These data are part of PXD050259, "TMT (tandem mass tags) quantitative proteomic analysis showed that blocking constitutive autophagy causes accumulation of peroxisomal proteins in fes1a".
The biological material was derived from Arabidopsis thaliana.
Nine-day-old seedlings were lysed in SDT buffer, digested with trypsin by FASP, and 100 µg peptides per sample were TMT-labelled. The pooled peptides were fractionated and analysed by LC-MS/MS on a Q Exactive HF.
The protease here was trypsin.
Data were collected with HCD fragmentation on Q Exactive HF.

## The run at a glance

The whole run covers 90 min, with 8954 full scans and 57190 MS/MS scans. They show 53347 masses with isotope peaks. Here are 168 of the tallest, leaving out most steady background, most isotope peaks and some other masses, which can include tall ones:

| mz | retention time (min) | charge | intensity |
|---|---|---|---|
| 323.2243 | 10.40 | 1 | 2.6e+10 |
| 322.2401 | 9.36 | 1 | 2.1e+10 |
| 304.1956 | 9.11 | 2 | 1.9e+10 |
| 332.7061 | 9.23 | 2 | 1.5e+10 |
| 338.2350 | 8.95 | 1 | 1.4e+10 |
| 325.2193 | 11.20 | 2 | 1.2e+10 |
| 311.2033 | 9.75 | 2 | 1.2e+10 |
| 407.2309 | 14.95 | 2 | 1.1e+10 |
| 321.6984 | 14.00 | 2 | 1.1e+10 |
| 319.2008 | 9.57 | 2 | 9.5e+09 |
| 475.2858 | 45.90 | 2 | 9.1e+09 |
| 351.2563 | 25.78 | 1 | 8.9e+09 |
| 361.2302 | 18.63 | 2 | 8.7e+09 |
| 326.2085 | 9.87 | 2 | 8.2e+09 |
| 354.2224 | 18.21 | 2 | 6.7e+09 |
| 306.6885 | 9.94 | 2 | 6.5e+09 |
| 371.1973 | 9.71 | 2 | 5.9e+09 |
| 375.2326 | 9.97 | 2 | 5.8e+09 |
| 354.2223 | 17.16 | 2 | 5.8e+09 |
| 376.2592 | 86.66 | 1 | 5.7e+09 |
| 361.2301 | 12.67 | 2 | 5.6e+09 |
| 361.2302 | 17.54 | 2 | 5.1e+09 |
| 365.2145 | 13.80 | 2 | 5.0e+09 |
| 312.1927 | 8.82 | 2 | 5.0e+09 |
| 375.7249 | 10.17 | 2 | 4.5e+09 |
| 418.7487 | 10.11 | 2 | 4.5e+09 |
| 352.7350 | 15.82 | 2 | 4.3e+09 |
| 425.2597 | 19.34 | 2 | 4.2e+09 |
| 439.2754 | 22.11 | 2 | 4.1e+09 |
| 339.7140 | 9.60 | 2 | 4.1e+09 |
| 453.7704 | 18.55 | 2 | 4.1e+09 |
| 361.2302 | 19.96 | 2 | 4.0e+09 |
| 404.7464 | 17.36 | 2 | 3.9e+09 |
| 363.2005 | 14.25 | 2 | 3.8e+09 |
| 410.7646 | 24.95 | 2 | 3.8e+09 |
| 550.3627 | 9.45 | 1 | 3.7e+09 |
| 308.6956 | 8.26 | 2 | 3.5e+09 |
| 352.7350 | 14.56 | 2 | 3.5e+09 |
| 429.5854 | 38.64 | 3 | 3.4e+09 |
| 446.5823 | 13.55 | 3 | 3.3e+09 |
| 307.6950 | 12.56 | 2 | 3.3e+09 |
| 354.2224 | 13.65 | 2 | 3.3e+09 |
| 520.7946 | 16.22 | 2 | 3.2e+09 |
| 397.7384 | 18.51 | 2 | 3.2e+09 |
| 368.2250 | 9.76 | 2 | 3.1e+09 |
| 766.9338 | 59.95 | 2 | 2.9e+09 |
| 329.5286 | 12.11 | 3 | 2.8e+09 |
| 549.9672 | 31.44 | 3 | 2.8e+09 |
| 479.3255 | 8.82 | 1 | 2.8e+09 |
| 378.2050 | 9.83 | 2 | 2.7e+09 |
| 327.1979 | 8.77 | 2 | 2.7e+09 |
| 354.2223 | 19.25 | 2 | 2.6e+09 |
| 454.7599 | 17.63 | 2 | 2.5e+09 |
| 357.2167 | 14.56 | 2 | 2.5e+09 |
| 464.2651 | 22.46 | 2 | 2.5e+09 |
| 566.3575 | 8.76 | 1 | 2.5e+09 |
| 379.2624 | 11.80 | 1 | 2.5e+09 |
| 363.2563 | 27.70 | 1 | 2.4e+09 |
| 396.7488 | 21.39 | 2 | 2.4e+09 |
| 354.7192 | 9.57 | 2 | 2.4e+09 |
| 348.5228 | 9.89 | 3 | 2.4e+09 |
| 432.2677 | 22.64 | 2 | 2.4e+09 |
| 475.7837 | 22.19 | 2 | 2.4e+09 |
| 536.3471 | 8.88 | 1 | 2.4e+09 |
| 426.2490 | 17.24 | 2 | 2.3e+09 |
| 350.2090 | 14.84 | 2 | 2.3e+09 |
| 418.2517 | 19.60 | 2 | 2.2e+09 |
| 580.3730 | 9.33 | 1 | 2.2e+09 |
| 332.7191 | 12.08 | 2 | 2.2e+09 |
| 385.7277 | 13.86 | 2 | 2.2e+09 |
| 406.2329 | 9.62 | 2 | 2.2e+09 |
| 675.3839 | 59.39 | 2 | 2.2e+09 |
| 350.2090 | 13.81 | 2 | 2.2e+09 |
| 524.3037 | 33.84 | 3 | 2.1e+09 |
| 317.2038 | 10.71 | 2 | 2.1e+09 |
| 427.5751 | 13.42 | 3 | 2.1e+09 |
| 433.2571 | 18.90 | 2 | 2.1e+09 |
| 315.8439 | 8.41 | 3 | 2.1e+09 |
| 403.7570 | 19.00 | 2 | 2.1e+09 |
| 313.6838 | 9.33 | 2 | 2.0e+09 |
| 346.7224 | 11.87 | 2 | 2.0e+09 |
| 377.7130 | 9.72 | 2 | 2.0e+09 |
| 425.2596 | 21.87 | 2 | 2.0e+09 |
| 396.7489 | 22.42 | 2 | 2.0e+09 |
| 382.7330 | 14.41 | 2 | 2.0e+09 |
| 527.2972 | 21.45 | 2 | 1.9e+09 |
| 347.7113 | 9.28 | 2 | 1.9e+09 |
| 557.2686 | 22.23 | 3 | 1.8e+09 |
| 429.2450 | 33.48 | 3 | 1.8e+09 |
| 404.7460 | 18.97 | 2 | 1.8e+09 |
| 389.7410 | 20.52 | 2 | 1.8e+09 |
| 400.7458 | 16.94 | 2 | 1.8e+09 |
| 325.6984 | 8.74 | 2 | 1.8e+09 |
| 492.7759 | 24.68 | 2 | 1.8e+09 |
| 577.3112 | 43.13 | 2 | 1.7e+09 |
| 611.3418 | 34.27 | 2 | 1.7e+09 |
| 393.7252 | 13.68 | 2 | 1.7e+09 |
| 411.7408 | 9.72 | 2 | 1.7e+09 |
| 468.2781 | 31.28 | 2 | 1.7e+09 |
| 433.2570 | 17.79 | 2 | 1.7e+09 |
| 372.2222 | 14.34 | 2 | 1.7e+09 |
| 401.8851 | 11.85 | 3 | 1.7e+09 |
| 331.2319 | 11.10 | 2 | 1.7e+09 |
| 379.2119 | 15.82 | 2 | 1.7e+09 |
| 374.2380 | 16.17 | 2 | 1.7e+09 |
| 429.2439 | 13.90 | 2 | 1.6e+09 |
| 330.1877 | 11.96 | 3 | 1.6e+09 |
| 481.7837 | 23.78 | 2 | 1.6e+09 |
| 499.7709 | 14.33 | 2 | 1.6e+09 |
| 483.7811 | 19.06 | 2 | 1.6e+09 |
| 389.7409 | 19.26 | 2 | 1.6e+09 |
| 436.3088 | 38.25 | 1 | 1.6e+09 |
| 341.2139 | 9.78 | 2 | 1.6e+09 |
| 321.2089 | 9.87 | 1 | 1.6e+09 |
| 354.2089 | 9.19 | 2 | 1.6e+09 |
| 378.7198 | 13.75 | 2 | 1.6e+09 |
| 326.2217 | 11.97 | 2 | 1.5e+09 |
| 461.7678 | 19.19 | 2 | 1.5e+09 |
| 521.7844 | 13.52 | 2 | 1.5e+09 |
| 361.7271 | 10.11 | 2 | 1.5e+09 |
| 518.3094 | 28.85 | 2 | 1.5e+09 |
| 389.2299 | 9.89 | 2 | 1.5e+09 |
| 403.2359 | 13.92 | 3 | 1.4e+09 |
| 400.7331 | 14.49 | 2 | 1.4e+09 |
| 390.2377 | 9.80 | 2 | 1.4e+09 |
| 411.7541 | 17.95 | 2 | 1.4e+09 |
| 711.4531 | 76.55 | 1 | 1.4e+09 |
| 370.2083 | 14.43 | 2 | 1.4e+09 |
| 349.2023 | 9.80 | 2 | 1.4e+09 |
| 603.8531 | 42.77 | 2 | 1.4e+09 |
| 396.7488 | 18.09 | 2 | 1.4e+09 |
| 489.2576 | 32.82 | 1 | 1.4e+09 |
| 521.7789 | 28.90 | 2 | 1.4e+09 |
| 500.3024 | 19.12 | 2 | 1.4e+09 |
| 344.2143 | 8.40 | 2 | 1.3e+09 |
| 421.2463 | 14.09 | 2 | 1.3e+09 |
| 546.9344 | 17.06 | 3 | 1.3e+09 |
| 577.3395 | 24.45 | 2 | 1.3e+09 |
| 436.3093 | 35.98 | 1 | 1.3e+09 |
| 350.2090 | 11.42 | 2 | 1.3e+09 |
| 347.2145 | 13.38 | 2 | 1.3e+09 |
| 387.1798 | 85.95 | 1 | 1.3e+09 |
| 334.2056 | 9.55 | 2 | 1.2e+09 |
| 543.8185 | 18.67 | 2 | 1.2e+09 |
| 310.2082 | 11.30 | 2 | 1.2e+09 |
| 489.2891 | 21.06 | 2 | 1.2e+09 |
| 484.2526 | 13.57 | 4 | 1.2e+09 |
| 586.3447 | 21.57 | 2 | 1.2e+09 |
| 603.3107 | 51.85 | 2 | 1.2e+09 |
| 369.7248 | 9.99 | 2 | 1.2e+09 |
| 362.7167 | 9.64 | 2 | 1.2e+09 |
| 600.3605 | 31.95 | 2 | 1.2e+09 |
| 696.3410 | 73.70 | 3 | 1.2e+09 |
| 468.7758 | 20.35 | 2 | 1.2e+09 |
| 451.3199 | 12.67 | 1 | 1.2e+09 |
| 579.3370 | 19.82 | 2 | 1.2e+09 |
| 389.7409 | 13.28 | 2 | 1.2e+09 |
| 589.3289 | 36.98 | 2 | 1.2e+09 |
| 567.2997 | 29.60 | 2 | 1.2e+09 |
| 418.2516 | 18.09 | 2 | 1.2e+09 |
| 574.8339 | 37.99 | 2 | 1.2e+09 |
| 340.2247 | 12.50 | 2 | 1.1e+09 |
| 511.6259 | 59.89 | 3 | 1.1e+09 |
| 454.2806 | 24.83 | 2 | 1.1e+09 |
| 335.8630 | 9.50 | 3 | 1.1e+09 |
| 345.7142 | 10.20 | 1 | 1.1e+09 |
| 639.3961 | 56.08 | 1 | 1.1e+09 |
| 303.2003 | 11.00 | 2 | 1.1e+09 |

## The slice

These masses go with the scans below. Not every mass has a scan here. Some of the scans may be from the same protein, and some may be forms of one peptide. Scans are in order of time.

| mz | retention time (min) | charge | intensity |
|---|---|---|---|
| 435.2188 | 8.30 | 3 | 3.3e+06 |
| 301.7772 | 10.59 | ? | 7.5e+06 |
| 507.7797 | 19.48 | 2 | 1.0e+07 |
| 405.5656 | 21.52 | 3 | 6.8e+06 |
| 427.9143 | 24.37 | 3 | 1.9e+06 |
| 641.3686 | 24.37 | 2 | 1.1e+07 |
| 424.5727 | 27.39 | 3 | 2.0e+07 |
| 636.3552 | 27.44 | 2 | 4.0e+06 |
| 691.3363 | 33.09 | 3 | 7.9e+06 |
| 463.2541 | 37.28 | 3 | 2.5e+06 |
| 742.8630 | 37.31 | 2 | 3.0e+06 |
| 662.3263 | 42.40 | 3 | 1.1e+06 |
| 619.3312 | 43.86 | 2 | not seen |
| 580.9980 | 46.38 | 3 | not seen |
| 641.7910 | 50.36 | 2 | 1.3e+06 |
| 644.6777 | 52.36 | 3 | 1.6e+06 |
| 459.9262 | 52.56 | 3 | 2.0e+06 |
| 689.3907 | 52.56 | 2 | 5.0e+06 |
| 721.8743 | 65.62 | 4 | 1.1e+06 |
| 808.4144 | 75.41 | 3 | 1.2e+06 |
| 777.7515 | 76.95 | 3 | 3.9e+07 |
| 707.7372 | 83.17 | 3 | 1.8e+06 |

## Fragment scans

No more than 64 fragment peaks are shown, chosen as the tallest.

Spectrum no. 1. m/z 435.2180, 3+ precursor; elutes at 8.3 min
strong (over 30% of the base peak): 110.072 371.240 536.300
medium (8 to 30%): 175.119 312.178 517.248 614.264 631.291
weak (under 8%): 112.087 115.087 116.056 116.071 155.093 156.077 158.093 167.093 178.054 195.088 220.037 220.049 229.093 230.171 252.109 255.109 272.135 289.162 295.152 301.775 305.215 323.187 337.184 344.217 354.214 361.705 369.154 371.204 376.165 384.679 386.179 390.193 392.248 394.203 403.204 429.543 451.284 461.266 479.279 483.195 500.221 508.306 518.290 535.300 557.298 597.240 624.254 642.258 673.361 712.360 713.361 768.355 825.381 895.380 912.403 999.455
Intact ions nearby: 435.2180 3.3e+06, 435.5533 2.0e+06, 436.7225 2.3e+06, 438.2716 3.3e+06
Rank 1: [TMTpro]-SSGHNNNNR
Estimated confidence: confident
From: Basic leucine zipper 10 (BZIP10, O22763)
Peak assignments:
ion	m/z
imm. H	110.072
imm. R-17	112.087
y1-17	158.093
internal GH-28	167.093
y1	175.119
internal GH	195.088
internal NN	229.093
internal HN	252.109
y2-17	272.135
y2	289.162
intact tag	305.215
b4^2+	337.184
y6-17^2+	376.165
y6^2+	384.679
y3-17	386.179
b1	392.248
b5^2+	394.203
y3	403.204
p-17^3+	429.543
a2	451.284
b2-18	461.266
b2	479.279
y4-17	500.221
a3	508.306
y4	517.248
b3-18	518.290
b3	536.300
y5-17	614.264
y5	631.291
b4	673.361
y6	768.355
y8-17	895.380
y8	912.403

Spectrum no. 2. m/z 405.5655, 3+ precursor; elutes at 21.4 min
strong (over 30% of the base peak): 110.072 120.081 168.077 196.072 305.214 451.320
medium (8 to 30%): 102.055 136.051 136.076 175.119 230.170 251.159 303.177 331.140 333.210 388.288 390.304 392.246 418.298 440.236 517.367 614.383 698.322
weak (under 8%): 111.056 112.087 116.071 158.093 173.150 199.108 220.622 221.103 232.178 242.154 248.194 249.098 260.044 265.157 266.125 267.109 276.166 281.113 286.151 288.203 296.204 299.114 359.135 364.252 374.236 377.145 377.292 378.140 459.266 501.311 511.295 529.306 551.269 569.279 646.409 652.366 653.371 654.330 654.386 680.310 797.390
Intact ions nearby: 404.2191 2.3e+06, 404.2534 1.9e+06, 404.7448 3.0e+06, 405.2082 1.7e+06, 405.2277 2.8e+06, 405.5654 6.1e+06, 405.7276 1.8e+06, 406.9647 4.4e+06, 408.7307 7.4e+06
Rank 1: [TMTpro]-LVEEHQR
Estimated confidence: confident
From: Factor of DNA methylation 1 (FDM1, Q9S9P3) (or a close relative)
Peak assignments:
ion	m/z
imm. E	102.055
imm. H	110.072
imm. R-17	112.087
y1-17	158.093
y1	175.119
y3^2+	220.622
y2-17	286.151
y2	303.177
intact tag	305.214
a1	390.304
b1	418.298
y3	440.236
b2	517.367
y4-18	551.269
y4	569.279
b3	646.409
y5-18	680.310
y5	698.322
y6	797.390

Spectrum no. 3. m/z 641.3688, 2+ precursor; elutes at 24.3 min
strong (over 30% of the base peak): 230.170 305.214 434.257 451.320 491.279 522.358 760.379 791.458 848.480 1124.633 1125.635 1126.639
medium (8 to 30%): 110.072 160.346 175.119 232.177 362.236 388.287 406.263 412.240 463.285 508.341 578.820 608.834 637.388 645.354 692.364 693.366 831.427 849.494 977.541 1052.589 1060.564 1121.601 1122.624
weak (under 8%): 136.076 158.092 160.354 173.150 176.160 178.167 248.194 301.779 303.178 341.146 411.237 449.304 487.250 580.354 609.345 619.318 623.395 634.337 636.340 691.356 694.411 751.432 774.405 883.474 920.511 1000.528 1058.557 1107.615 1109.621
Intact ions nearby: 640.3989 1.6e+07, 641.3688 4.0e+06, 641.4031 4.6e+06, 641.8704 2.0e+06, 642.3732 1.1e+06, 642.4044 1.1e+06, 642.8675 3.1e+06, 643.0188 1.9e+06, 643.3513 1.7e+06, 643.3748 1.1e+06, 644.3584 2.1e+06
Rank 1: [TMTpro]-GEPGDAK[TMTpro]
Estimated confidence: fairly confident
From: Large ribosomal subunit protein mL102 (rPPR5) (At2g37230, Q9ZUU3)
Peak assignments:
ion	m/z
intact tag	305.214
internal PGDA	341.146
b1	362.236
y1	451.320
a2	463.285
b2	491.279
y2	522.358
y3	637.388
b4	645.354
y4	694.411
b5	760.379
y5	791.458
y6	920.511

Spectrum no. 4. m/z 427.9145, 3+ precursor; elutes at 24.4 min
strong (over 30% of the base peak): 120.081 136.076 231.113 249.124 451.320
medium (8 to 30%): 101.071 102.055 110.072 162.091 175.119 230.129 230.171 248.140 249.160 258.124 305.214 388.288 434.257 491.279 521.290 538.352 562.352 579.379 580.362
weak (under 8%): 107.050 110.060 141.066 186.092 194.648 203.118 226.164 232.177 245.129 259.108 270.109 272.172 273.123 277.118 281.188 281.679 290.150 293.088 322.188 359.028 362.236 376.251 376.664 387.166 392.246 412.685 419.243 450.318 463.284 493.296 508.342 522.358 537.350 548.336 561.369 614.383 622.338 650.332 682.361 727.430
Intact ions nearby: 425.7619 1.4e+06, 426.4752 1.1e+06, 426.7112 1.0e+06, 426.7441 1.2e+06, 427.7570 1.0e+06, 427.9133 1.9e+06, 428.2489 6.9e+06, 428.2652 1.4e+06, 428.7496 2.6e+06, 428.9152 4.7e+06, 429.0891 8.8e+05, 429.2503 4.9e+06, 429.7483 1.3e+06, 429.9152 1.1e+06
Rank 1: unknown

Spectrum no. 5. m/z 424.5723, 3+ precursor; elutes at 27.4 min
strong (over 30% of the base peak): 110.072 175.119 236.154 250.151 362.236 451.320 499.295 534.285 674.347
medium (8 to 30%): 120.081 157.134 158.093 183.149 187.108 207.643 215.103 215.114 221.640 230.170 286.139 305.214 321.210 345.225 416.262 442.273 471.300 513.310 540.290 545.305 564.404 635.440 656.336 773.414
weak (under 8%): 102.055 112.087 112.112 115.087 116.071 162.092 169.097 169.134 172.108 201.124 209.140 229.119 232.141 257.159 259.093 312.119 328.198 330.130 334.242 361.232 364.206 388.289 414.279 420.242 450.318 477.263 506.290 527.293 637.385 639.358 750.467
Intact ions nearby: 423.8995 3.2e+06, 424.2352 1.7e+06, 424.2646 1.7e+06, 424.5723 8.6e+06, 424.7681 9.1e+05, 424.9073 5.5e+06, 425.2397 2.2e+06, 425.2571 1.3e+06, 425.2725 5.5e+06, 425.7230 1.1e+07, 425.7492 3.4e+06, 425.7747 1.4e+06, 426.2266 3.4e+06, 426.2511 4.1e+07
Rank 1: [TMTpro]-GHVEEALGR
Estimated confidence: confident
From: Large ribosomal subunit protein mL102 (rPPR5) (At2g37230, Q9ZUU3)
Peak assignments:
ion	m/z
imm. E	102.055
imm. H	110.072
imm. R-17	112.087
y1-17	158.093
y1	175.119
internal VE-28	201.124
y2-17	215.114
internal VE	229.119
y2	232.141
b2^2+	250.151
internal EE	259.093
intact tag	305.214
internal EEA-18	312.119
y3-17	328.198
internal EEA	330.130
a1	334.242
y3	345.225
b1	362.236
b4^2+	364.206
y4	416.262
a2	471.300
b2	499.295
y5-18	527.293
b8-18^2+	540.290
y5	545.305
y6-18	656.336
y6	674.347
y7	773.414

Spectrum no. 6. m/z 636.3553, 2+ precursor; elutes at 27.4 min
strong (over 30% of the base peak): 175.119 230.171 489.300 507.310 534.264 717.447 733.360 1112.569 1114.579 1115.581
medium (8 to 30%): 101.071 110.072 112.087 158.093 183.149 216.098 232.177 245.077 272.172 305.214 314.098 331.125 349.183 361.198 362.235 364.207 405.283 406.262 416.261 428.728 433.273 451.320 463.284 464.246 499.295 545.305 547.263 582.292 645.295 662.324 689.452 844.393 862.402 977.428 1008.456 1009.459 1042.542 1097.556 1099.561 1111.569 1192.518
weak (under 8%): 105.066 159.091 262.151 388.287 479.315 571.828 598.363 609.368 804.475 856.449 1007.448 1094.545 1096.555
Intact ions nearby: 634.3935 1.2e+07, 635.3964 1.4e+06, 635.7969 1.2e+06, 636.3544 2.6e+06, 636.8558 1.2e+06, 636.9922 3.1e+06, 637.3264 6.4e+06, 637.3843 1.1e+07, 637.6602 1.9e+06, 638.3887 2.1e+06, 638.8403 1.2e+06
The same neutral mass as scan 5, in a different charge state and at about the same time. Shared peaks include that scan's b1, b2, b4^2+, y1, y4 and y5.
Rank 1: [TMTpro]-GHVEEALGR
Estimated confidence: confident
From: Large ribosomal subunit protein mL102 (rPPR5) (At2g37230, Q9ZUU3)
Peak assignments:
ion	m/z
imm. H	110.072
imm. R-17	112.087
y1-17	158.093
y1	175.119
intact tag	305.214
b1	362.235
b4^2+	364.207
y4	416.261
b5^2+	428.728
b6^2+	464.246
b2	499.295
y5	545.305
b3	598.363
b5	856.449

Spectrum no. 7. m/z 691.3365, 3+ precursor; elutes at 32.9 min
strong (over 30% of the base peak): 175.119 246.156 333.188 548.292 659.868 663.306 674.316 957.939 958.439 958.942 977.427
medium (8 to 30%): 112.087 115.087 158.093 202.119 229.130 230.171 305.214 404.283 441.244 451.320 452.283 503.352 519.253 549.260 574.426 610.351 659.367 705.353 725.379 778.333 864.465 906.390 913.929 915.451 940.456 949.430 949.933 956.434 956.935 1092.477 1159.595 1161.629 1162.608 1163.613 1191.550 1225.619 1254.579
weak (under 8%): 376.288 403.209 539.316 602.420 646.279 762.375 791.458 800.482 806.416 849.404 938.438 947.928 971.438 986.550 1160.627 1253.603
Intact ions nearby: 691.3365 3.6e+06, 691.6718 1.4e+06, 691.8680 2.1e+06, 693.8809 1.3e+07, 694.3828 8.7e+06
Rank 1: [TMTpro]-FSADRVDAQDNSSEAR
Estimated confidence: confident
From: Vesicle-associated protein 1-2 (PVA12, Q9SHC8)
Peak assignments:
ion	m/z
imm. R-17	112.087
y1-17	158.093
y1	175.119
y2-17	229.130
y2	246.156
intact tag	305.214
b5^2+	441.244
b1	452.283
b2	539.316
b7^2+	548.292
y5	549.260
b3	610.351
y6-17	646.279
y6	663.306
y12^2+	674.316
b10^2+	705.353
b4	725.379
b11^2+	762.375
y7	778.333
b13^2+	849.404
y8	906.390
b14^2+	913.929
y9	977.427

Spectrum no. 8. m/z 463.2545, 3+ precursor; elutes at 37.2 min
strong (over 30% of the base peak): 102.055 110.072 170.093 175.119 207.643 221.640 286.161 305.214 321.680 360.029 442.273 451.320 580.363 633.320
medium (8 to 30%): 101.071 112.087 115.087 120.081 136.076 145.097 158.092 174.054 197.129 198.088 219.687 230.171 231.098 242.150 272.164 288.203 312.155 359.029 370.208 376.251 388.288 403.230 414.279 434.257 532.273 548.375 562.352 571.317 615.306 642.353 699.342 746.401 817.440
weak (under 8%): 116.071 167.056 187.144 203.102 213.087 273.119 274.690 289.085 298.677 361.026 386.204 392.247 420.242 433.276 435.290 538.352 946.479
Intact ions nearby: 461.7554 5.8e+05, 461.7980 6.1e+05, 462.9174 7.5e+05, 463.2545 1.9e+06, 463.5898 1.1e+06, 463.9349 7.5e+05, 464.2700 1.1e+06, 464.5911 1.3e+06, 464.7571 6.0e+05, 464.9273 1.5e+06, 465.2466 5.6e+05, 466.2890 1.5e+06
Rank 1: [TMTpro]-HEALTELDR
Estimated confidence: confident
From: Factor of DNA methylation 1 (FDM1, Q9S9P3)
Peak assignments:
ion	m/z
imm. E	102.055
imm. H	110.072
imm. R-17	112.087
y1-17	158.092
y1	175.119
b1^2+	221.640
y2-17	273.119
b2^2+	286.161
intact tag	305.214
b3^2+	321.680
y3-17	386.204
y3	403.230
a1	414.279
b1	442.273
y4	532.273
b2	571.317
y5-18	615.306
y5	633.320
b3	642.353
y6	746.401
y7	817.440
y8	946.479

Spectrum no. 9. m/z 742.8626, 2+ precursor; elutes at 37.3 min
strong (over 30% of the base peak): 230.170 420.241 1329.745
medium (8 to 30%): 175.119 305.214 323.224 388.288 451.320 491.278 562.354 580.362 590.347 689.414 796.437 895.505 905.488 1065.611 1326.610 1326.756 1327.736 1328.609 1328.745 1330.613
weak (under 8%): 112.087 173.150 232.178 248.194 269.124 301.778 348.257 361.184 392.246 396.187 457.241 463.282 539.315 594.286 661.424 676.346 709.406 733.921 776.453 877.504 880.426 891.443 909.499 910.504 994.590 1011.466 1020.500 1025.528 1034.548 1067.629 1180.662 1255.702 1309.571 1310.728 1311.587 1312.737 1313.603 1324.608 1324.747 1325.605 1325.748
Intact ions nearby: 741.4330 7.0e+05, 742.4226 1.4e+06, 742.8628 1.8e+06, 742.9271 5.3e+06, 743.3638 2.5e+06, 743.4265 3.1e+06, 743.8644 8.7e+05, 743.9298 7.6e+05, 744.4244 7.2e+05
Rank 1: [TMTpro]-C[Carbamidomethyl]ENTAMLGER
Estimated confidence: fairly confident
From: Pyruvate kinase (At5g63680, Q0WN17)
Peak assignments:
ion	m/z
imm. R-17	112.087
y1	175.119
intact tag	305.214
y3	361.184
y4-17	457.241
b2	594.286
y6	676.346
b5	880.426
y8	891.443
b6	1011.466

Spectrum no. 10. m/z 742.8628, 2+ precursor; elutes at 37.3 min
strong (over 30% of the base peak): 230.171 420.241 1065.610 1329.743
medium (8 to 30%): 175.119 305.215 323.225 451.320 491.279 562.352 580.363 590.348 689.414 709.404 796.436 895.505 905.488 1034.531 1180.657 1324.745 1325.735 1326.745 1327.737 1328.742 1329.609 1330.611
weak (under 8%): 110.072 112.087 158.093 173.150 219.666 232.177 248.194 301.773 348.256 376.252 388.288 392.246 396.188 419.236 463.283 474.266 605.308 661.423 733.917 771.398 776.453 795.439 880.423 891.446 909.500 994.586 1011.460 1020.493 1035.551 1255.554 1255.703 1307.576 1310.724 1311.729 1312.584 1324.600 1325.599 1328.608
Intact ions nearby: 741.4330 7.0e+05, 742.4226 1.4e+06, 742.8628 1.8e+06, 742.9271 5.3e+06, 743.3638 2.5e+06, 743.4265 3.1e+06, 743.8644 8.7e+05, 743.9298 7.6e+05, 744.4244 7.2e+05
Same precursor as scan 9 and at about the same time. Recurring here: that scan's b5, b6, y1 and y8.
Rank 1: [TMTpro]-C[Carbamidomethyl]ENTAMLGER
Estimated confidence: fairly confident
From: Pyruvate kinase (At5g63680, Q0WN17)
Peak assignments:
ion	m/z
imm. R-17	112.087
y1-17	158.093
y1	175.119
intact tag	305.215
y4	474.266
y5	605.308
b5	880.423
y8	891.446
b6	1011.460
y9	1020.493

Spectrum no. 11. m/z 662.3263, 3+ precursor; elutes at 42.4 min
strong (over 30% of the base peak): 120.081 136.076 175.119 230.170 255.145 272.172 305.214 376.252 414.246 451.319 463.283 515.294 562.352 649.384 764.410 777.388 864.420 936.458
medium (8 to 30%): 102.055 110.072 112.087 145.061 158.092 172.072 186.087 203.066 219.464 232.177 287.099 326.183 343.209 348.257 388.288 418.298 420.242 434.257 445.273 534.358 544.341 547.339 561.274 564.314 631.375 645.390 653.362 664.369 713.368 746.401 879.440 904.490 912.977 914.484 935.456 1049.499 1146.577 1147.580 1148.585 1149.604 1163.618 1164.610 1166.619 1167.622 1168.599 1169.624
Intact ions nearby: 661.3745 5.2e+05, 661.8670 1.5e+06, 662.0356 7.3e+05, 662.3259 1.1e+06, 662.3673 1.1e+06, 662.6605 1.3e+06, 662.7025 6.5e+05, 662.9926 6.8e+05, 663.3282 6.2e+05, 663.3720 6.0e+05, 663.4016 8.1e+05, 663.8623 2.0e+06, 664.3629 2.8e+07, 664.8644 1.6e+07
Rank 1: [TMTpro]-ASVSDN[Deamidated]GNASDFTAAPR
Estimated confidence: fairly confident
From: Vesicle-associated protein 1-2 (PVA12, Q9SHC8)
Peak assignments:
ion	m/z
imm. R-17	112.087
imm. F	120.081
y1-17	158.092
internal GN	172.072
y1	175.119
internal NA	186.087
internal SD	203.066
y2-17	255.145
y2	272.172
internal N[Deamidated]GN	287.099
intact tag	305.214
y3-17	326.183
y3	343.209
a1	348.257
b1	376.252
y4	414.246
b2-18	445.273
b2	463.283
y5	515.294
a3	534.358
b3-18	544.341
b3	562.352
b4-18	631.375
b4	649.384
b5-18	746.401
b5	764.410
y7	777.388
y8	864.420
b6	879.440
y9	935.456
b7	936.458
y10	1049.499

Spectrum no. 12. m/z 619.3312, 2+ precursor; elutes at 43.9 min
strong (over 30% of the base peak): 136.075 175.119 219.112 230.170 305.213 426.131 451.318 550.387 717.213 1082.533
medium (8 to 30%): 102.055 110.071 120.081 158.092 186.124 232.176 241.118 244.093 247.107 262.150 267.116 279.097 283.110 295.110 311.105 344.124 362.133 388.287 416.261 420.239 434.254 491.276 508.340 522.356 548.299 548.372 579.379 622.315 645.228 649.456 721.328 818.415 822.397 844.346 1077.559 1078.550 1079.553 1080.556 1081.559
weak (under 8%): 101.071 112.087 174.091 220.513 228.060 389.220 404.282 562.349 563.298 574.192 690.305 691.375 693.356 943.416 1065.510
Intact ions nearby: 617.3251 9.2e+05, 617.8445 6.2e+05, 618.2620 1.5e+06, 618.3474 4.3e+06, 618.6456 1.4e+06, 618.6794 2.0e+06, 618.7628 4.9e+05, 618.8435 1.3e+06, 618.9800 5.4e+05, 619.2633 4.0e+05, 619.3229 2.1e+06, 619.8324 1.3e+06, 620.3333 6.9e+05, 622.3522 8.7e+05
Rank 1: [TMTpro]-DAMAELQR
Estimated confidence: leaning
From: Gb|AAD46013.1 (MWD22.9, Q9LU59), if the peptide is right
Peak assignments:
ion	m/z
imm. Q	101.071
imm. E	102.055
imm. R-17	112.087
y1-17	158.092
y1	175.119
intact tag	305.213
y3	416.261
b1	420.239
b2	491.276
b3	622.315
b4	693.356
y7	818.415
b5	822.397

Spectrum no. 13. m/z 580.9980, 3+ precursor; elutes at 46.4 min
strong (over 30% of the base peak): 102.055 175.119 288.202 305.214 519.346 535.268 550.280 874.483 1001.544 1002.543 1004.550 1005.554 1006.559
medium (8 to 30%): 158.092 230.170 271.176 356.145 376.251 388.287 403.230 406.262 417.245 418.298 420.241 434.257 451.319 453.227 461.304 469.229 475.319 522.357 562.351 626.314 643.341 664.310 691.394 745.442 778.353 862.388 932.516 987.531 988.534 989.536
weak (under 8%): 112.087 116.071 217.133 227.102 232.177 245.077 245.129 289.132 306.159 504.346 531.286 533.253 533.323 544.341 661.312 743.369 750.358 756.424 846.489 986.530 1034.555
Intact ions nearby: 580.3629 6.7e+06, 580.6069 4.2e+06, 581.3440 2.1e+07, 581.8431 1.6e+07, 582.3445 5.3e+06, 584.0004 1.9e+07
Rank 1: no reliable match

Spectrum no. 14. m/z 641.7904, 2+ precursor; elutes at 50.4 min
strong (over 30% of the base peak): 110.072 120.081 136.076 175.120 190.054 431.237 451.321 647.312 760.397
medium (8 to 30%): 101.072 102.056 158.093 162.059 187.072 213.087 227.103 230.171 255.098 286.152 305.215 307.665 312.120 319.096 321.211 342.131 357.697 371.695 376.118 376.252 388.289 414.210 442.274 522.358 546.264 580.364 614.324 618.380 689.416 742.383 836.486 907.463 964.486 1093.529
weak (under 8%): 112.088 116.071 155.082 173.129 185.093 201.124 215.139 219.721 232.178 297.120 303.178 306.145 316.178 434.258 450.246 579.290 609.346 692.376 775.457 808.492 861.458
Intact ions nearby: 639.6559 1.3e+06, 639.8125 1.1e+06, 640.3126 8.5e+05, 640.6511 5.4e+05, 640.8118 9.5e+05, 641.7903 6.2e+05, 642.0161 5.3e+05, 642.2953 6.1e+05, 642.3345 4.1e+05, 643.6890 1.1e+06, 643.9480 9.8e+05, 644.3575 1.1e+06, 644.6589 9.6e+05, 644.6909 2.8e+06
Rank 1: [Acetyl]-M[Oxidation]EGFLTDQQR
Estimated confidence: confident
From: MA3 DOMAIN-CONTAINING TRANSLATION REGULATORY FACTOR 3 (MRF3, Q8W4Q4)
Peak assignments:
ion	m/z
imm. Q	101.072
imm. E	102.056
imm. R-17	112.088
imm. F	120.081
y1-17	158.093
a1	162.059
y1	175.120
internal EG	187.072
b1	190.054
internal LT	215.139
b2-64	255.098
y2-17	286.152
y2	303.178
b3-64	312.120
b2	319.096
y6-18^2+	371.695
b3	376.118
y3-17	414.210
y3	431.237
y4	546.264
y5	647.312
y6-18	742.383
y6	760.397
y7	907.463
y8	964.486
y9	1093.529

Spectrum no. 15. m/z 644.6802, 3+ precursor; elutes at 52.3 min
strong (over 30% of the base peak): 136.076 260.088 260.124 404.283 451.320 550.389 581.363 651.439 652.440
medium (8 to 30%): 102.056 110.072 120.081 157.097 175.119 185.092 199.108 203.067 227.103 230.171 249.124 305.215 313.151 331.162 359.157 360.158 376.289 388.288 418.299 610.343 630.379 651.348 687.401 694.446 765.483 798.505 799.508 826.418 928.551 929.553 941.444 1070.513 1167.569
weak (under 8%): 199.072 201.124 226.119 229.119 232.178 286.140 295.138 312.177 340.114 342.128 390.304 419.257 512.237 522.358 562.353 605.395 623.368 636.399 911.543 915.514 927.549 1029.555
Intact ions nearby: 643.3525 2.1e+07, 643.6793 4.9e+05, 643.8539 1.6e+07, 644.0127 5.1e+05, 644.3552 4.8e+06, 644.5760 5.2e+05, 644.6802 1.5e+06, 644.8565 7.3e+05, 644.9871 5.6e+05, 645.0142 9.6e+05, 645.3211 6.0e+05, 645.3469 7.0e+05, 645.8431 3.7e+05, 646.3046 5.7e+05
Rank 1: [TMTpro]-IYLAPEDSEAQVHR
Estimated confidence: fairly confident
From: hypothetical protein (AT9943_LOCUS13796, A0A7G2ERR2)
Peak assignments:
ion	m/z
imm. E	102.056
imm. H	110.072
imm. Y	136.076
y1	175.119
intact tag	305.215
y2	312.177
internal PED	342.128
a1	390.304
b1	418.299
b2	581.363
y5	610.343
b3	694.446
b4	765.483
y7	826.418
y8	941.444

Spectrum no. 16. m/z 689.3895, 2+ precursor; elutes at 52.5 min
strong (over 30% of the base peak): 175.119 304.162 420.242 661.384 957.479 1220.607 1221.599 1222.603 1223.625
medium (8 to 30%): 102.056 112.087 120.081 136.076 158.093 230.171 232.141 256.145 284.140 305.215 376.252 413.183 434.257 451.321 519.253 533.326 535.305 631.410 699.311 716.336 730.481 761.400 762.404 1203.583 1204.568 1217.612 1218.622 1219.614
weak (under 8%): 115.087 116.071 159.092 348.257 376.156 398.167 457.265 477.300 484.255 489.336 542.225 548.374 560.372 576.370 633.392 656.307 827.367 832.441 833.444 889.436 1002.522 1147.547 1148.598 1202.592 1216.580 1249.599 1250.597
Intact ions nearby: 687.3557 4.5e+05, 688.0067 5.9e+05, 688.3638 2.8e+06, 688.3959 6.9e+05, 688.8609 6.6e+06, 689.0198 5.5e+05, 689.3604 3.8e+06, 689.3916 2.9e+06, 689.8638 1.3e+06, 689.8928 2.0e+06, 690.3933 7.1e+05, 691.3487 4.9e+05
Rank 1: [TMTpro]-ALAAVEASEGR
Estimated confidence: confident
From: Vacuolar protein sorting-associated protein 41 homolog (VPS41, P93043)
Peak assignments:
ion	m/z
imm. E	102.056
imm. R-17	112.087
y1-17	158.093
y1	175.119
y2	232.141
intact tag	305.215
a1	348.257
b1	376.252
b2	489.336
y5	519.253
b3	560.372
b4	631.410
b5	730.481
y9	889.436
y10	1002.522

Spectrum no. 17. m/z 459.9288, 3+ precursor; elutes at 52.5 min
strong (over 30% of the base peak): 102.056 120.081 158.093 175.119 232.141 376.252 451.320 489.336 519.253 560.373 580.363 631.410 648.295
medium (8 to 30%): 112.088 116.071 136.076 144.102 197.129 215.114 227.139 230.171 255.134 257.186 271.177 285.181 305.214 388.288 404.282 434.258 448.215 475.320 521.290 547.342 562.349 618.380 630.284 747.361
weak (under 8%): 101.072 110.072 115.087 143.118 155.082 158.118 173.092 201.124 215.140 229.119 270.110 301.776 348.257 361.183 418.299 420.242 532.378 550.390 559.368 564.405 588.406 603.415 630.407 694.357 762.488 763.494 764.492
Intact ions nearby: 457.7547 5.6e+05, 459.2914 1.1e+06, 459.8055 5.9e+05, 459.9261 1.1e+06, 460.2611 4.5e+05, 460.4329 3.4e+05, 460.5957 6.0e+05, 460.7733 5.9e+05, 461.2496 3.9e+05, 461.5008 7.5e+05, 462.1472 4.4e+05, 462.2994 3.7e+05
The same neutral mass as scan 16, at another charge and at about the same time. Shared peaks include scan 16's b1, b2, b3, b4, y1, y2 and y5.
Rank 1: [TMTpro]-ALAAVEASEGR
Estimated confidence: confident
From: Vacuolar protein sorting-associated protein 41 homolog (VPS41, P93043)
Peak assignments:
ion	m/z
imm. E	102.056
imm. R-17	112.088
y1-17	158.093
y1	175.119
internal VE-28	201.124
y2-17	215.114
internal VE	229.119
y2	232.141
intact tag	305.214
a1	348.257
y3	361.183
b1	376.252
y4	448.215
b2	489.336
y5	519.253
a3	532.378
b3	560.373
a4	603.415
y6-18	630.284
b4	631.410
y6	648.295
y7	747.361

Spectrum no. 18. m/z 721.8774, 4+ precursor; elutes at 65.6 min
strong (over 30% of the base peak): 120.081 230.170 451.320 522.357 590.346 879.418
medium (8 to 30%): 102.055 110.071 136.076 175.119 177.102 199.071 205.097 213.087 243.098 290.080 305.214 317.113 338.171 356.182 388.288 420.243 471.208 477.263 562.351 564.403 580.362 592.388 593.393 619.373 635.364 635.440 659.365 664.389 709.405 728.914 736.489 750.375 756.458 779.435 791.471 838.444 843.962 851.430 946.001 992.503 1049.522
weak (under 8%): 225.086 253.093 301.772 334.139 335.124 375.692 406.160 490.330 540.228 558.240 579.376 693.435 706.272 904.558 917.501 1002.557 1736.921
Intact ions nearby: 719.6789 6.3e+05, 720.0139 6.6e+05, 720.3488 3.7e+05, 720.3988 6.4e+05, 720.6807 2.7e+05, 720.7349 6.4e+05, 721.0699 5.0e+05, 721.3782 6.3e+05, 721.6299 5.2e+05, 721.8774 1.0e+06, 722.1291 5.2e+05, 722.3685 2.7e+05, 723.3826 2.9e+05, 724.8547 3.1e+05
Rank 1: [TMTpro]-DGIC[Carbamidomethyl]EIGFETEGK[TMTpro]EEEK[TMTpro] selected as M+2
Estimated confidence: confident
From: Probable chalcone--flavanone isomerase 3 (CHI3, Q8VZW3)
Peak assignments:
ion	m/z
imm. E	102.055
imm. F	120.081
internal GF-28	177.102
internal GF	205.097
internal C[Carbamidomethyl]E	290.080
intact tag	305.214
internal GFE	334.139
b1	420.243
y1	451.320
b2	477.263
internal GK[TMTpro]	490.330
a3	562.351
y2	580.362
b3	590.346
internal EGK[TMTpro]	619.373
y6^2+	664.389
y3	709.405
y7^2+	728.914
b4	750.375
y8^2+	779.435
y4	838.444
y9^2+	843.962
a5	851.430
b5	879.418
y11^2+	946.001
b6	992.503
b7	1049.522

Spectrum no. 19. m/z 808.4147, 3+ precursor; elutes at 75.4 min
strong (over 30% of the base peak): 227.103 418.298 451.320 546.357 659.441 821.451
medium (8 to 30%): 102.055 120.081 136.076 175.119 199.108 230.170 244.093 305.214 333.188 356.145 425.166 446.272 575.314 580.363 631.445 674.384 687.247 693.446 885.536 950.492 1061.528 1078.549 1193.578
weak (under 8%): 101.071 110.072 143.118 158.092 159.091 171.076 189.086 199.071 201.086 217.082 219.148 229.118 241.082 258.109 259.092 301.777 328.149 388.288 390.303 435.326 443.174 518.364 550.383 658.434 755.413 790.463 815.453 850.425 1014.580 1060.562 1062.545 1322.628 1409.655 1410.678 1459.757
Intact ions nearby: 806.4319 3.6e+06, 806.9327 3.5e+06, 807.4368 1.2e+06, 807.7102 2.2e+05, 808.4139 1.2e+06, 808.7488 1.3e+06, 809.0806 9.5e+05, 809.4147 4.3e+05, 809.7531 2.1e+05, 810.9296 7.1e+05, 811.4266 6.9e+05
Rank 1: [TMTpro]-LQIPEESEDQEFVELGTR
Estimated confidence: confident
From: Galactose oxidase/kelch repeat superfamily protein (AXX17_At2g33070, A0A178VRJ0)
Peak assignments:
ion	m/z
imm. Q	101.071
imm. E	102.055
imm. F	120.081
y1-17	158.092
y1	175.119
internal ES-28	189.086
internal ES-18	199.071
internal PE-28	199.108
internal ES	217.082
internal PE	227.103
internal VE	229.118
internal EE-18	241.082
internal DQ	244.093
internal QE	258.109
internal EE	259.092
intact tag	305.214
y3	333.188
internal PEE	356.145
a1	390.303
b1	418.298
internal PEES	443.174
y4	446.272
a2	518.364
b2	546.357
y5	575.314
a3	631.445
b3	659.441
y6	674.384
internal PEESED	687.247
y7	821.451
b5	885.536
y8	950.492
b6	1014.580
y9-17	1061.528
y9	1078.549
y10	1193.578
y11	1322.628
y12	1409.655

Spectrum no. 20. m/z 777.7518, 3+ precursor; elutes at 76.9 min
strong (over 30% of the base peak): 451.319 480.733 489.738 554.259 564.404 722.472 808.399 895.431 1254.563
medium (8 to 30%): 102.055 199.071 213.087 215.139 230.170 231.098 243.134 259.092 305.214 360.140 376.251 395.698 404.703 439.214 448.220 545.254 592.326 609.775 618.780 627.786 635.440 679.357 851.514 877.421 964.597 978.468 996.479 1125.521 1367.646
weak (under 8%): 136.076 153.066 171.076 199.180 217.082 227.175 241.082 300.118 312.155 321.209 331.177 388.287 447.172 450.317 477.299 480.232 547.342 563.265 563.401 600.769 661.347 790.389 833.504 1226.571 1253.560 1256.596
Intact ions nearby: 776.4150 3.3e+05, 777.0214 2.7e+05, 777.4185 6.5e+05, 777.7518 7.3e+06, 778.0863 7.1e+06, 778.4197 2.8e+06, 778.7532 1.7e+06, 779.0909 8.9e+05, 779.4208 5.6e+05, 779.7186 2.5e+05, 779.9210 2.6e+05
Rank 1: [TMTpro]-ATDSESTEEIIESALK[TMTpro]
Estimated confidence: confident
From: Pyruvate kinase (At5g63680, Q0WN17)
Peak assignments:
ion	m/z
imm. E	102.055
internal TD-18	199.071
internal II-28	199.180
internal TE-18	213.087
internal EI-28	215.139
internal TD	217.082
internal II	227.175
internal TE	231.098
internal EE-18	241.082
internal EI	243.134
internal EE	259.092
intact tag	305.214
internal TEE	360.140
b1	376.251
internal ESTE	447.172
y1	451.319
b2	477.299
y2	564.404
b3	592.326
y3	635.440
b4-18	661.347
b4	679.357
y4	722.472
b5-18	790.389
b5	808.399
y5-18	833.504
y5	851.514
b6-18	877.421
b6	895.431
y6	964.597
b7-18	978.468
b7	996.479
b8	1125.521
a9	1226.571
b9	1254.563
b10	1367.646

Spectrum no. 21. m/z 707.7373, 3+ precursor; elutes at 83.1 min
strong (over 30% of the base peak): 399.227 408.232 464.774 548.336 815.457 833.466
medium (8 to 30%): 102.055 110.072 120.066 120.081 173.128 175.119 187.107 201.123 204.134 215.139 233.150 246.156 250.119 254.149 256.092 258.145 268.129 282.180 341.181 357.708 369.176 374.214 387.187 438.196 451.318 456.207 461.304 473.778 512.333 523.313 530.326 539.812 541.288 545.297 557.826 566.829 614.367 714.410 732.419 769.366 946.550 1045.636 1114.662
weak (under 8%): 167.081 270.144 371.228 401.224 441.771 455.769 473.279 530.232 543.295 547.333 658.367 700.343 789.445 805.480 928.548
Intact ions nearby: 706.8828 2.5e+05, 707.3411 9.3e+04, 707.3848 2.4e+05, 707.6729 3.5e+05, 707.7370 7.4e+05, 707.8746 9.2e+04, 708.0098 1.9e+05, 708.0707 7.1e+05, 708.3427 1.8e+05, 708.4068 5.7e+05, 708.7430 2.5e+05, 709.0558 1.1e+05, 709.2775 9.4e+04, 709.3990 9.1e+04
Rank 1: [TMTpro]-GVSPSTIVSIADSISAVLT
Estimated confidence: fairly confident
From: Probable chalcone--flavanone isomerase 3 (CHI3, Q8VZW3)
Peak assignments:
ion	m/z
y1-18	102.055
y1	120.066
internal SI-28	173.128
internal VS	187.107
internal SI	201.123
y2-18	215.139
y2	233.150
internal SAV	258.145
internal VSIA	371.228
internal SIAD	387.187
b2	461.304
b3-18	530.326
b3	548.336
b5-18	714.410
b5	732.419
b6-18	815.457
b6	833.466
b7-18	928.548
b7	946.550

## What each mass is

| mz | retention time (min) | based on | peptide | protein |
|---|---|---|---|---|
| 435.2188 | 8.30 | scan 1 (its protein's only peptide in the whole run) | [TMTpro]-SSGHNNNNR | BZIP10 (rests on one peptide) |
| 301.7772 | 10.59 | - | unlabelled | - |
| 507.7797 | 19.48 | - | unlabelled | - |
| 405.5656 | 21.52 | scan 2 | [TMTpro]-LVEEHQR | FDM1 (or a close relative) |
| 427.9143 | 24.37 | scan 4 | unlabelled | - |
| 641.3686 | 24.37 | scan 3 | [TMTpro]-GEPGDAK[TMTpro] | At2g37230 |
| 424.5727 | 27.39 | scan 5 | [TMTpro]-GHVEEALGR | At2g37230 |
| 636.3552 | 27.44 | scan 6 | [TMTpro]-GHVEEALGR | At2g37230 |
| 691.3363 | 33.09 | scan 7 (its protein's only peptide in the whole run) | [TMTpro]-FSADRVDAQDNSSEAR | PVA12 (rests on one peptide) |
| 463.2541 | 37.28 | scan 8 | [TMTpro]-HEALTELDR | FDM1 |
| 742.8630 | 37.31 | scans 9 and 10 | [TMTpro]-C[Carbamidomethyl]ENTAMLGER | Pyruvate kinase (Q0WN17) |
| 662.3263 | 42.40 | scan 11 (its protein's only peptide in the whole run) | [TMTpro]-ASVSDN[Deamidated]GNASDFTAAPR | PVA12 (rests on one peptide) |
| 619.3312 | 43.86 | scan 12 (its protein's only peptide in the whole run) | [TMTpro]-DAMAELQR (uncertain) | MWD22.9, if the peptide is right (rests on one peptide) |
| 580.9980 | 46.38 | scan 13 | unlabelled | - |
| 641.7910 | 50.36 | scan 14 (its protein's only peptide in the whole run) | [Acetyl]-M[Oxidation]EGFLTDQQR | MRF3 (rests on one peptide) |
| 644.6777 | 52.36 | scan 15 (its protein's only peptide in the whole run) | [TMTpro]-IYLAPEDSEAQVHR | hypothetical protein (A0A7G2ERR2) (rests on one peptide) |
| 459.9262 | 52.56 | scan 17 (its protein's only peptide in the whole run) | [TMTpro]-ALAAVEASEGR | VPS41 (rests on one peptide) |
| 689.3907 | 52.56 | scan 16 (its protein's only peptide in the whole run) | [TMTpro]-ALAAVEASEGR | VPS41 (rests on one peptide) |
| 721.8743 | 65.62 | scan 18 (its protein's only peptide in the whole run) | [TMTpro]-DGIC[Carbamidomethyl]EIGFETEGK[TMTpro]EEEK[TMTpro] selected as M+2 | CHI3 (rests on one peptide) |
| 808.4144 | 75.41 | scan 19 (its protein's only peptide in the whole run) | [TMTpro]-LQIPEESEDQEFVELGTR | Galactose oxidase/kelch repeat superfamily protein (A0A178VRJ0) (rests on one peptide) |
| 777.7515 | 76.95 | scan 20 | [TMTpro]-ATDSESTEEIIESALK[TMTpro] | Pyruvate kinase (Q0WN17) |
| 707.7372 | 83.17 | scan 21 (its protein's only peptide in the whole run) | [TMTpro]-GVSPSTIVSIADSISAVLT | CHI3 (rests on one peptide) |

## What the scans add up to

- Scans 2 and 8: 2 peptides of Factor of DNA methylation 1 (FDM1, Q9S9P3). These scans cover residues 344-352 and 386-392 of its 634 residues. 1 of the peptides could also come from a close relative.
- Scans 3, 5 and 6: 2 peptides of Large ribosomal subunit protein mL102 (rPPR5) (At2g37230, Q9ZUU3). These scans cover residues 557-563 and 629-637 of its 757 residues.
- Scans 7 and 11: 2 peptides of Vesicle-associated protein 1-2 (PVA12, Q9SHC8). These scans cover residues 146-178 of its 239 residues.
- Scans 9, 10 and 20: 2 peptides of Pyruvate kinase (At5g63680, Q0WN17). These scans cover residues 166-175 and 463-478 of its 510 residues.
- Scans 18 and 21: 2 peptides of Probable chalcone--flavanone isomerase 3 (CHI3, Q8VZW3). These scans cover residues 153-169 and 191-209 of its 209 residues.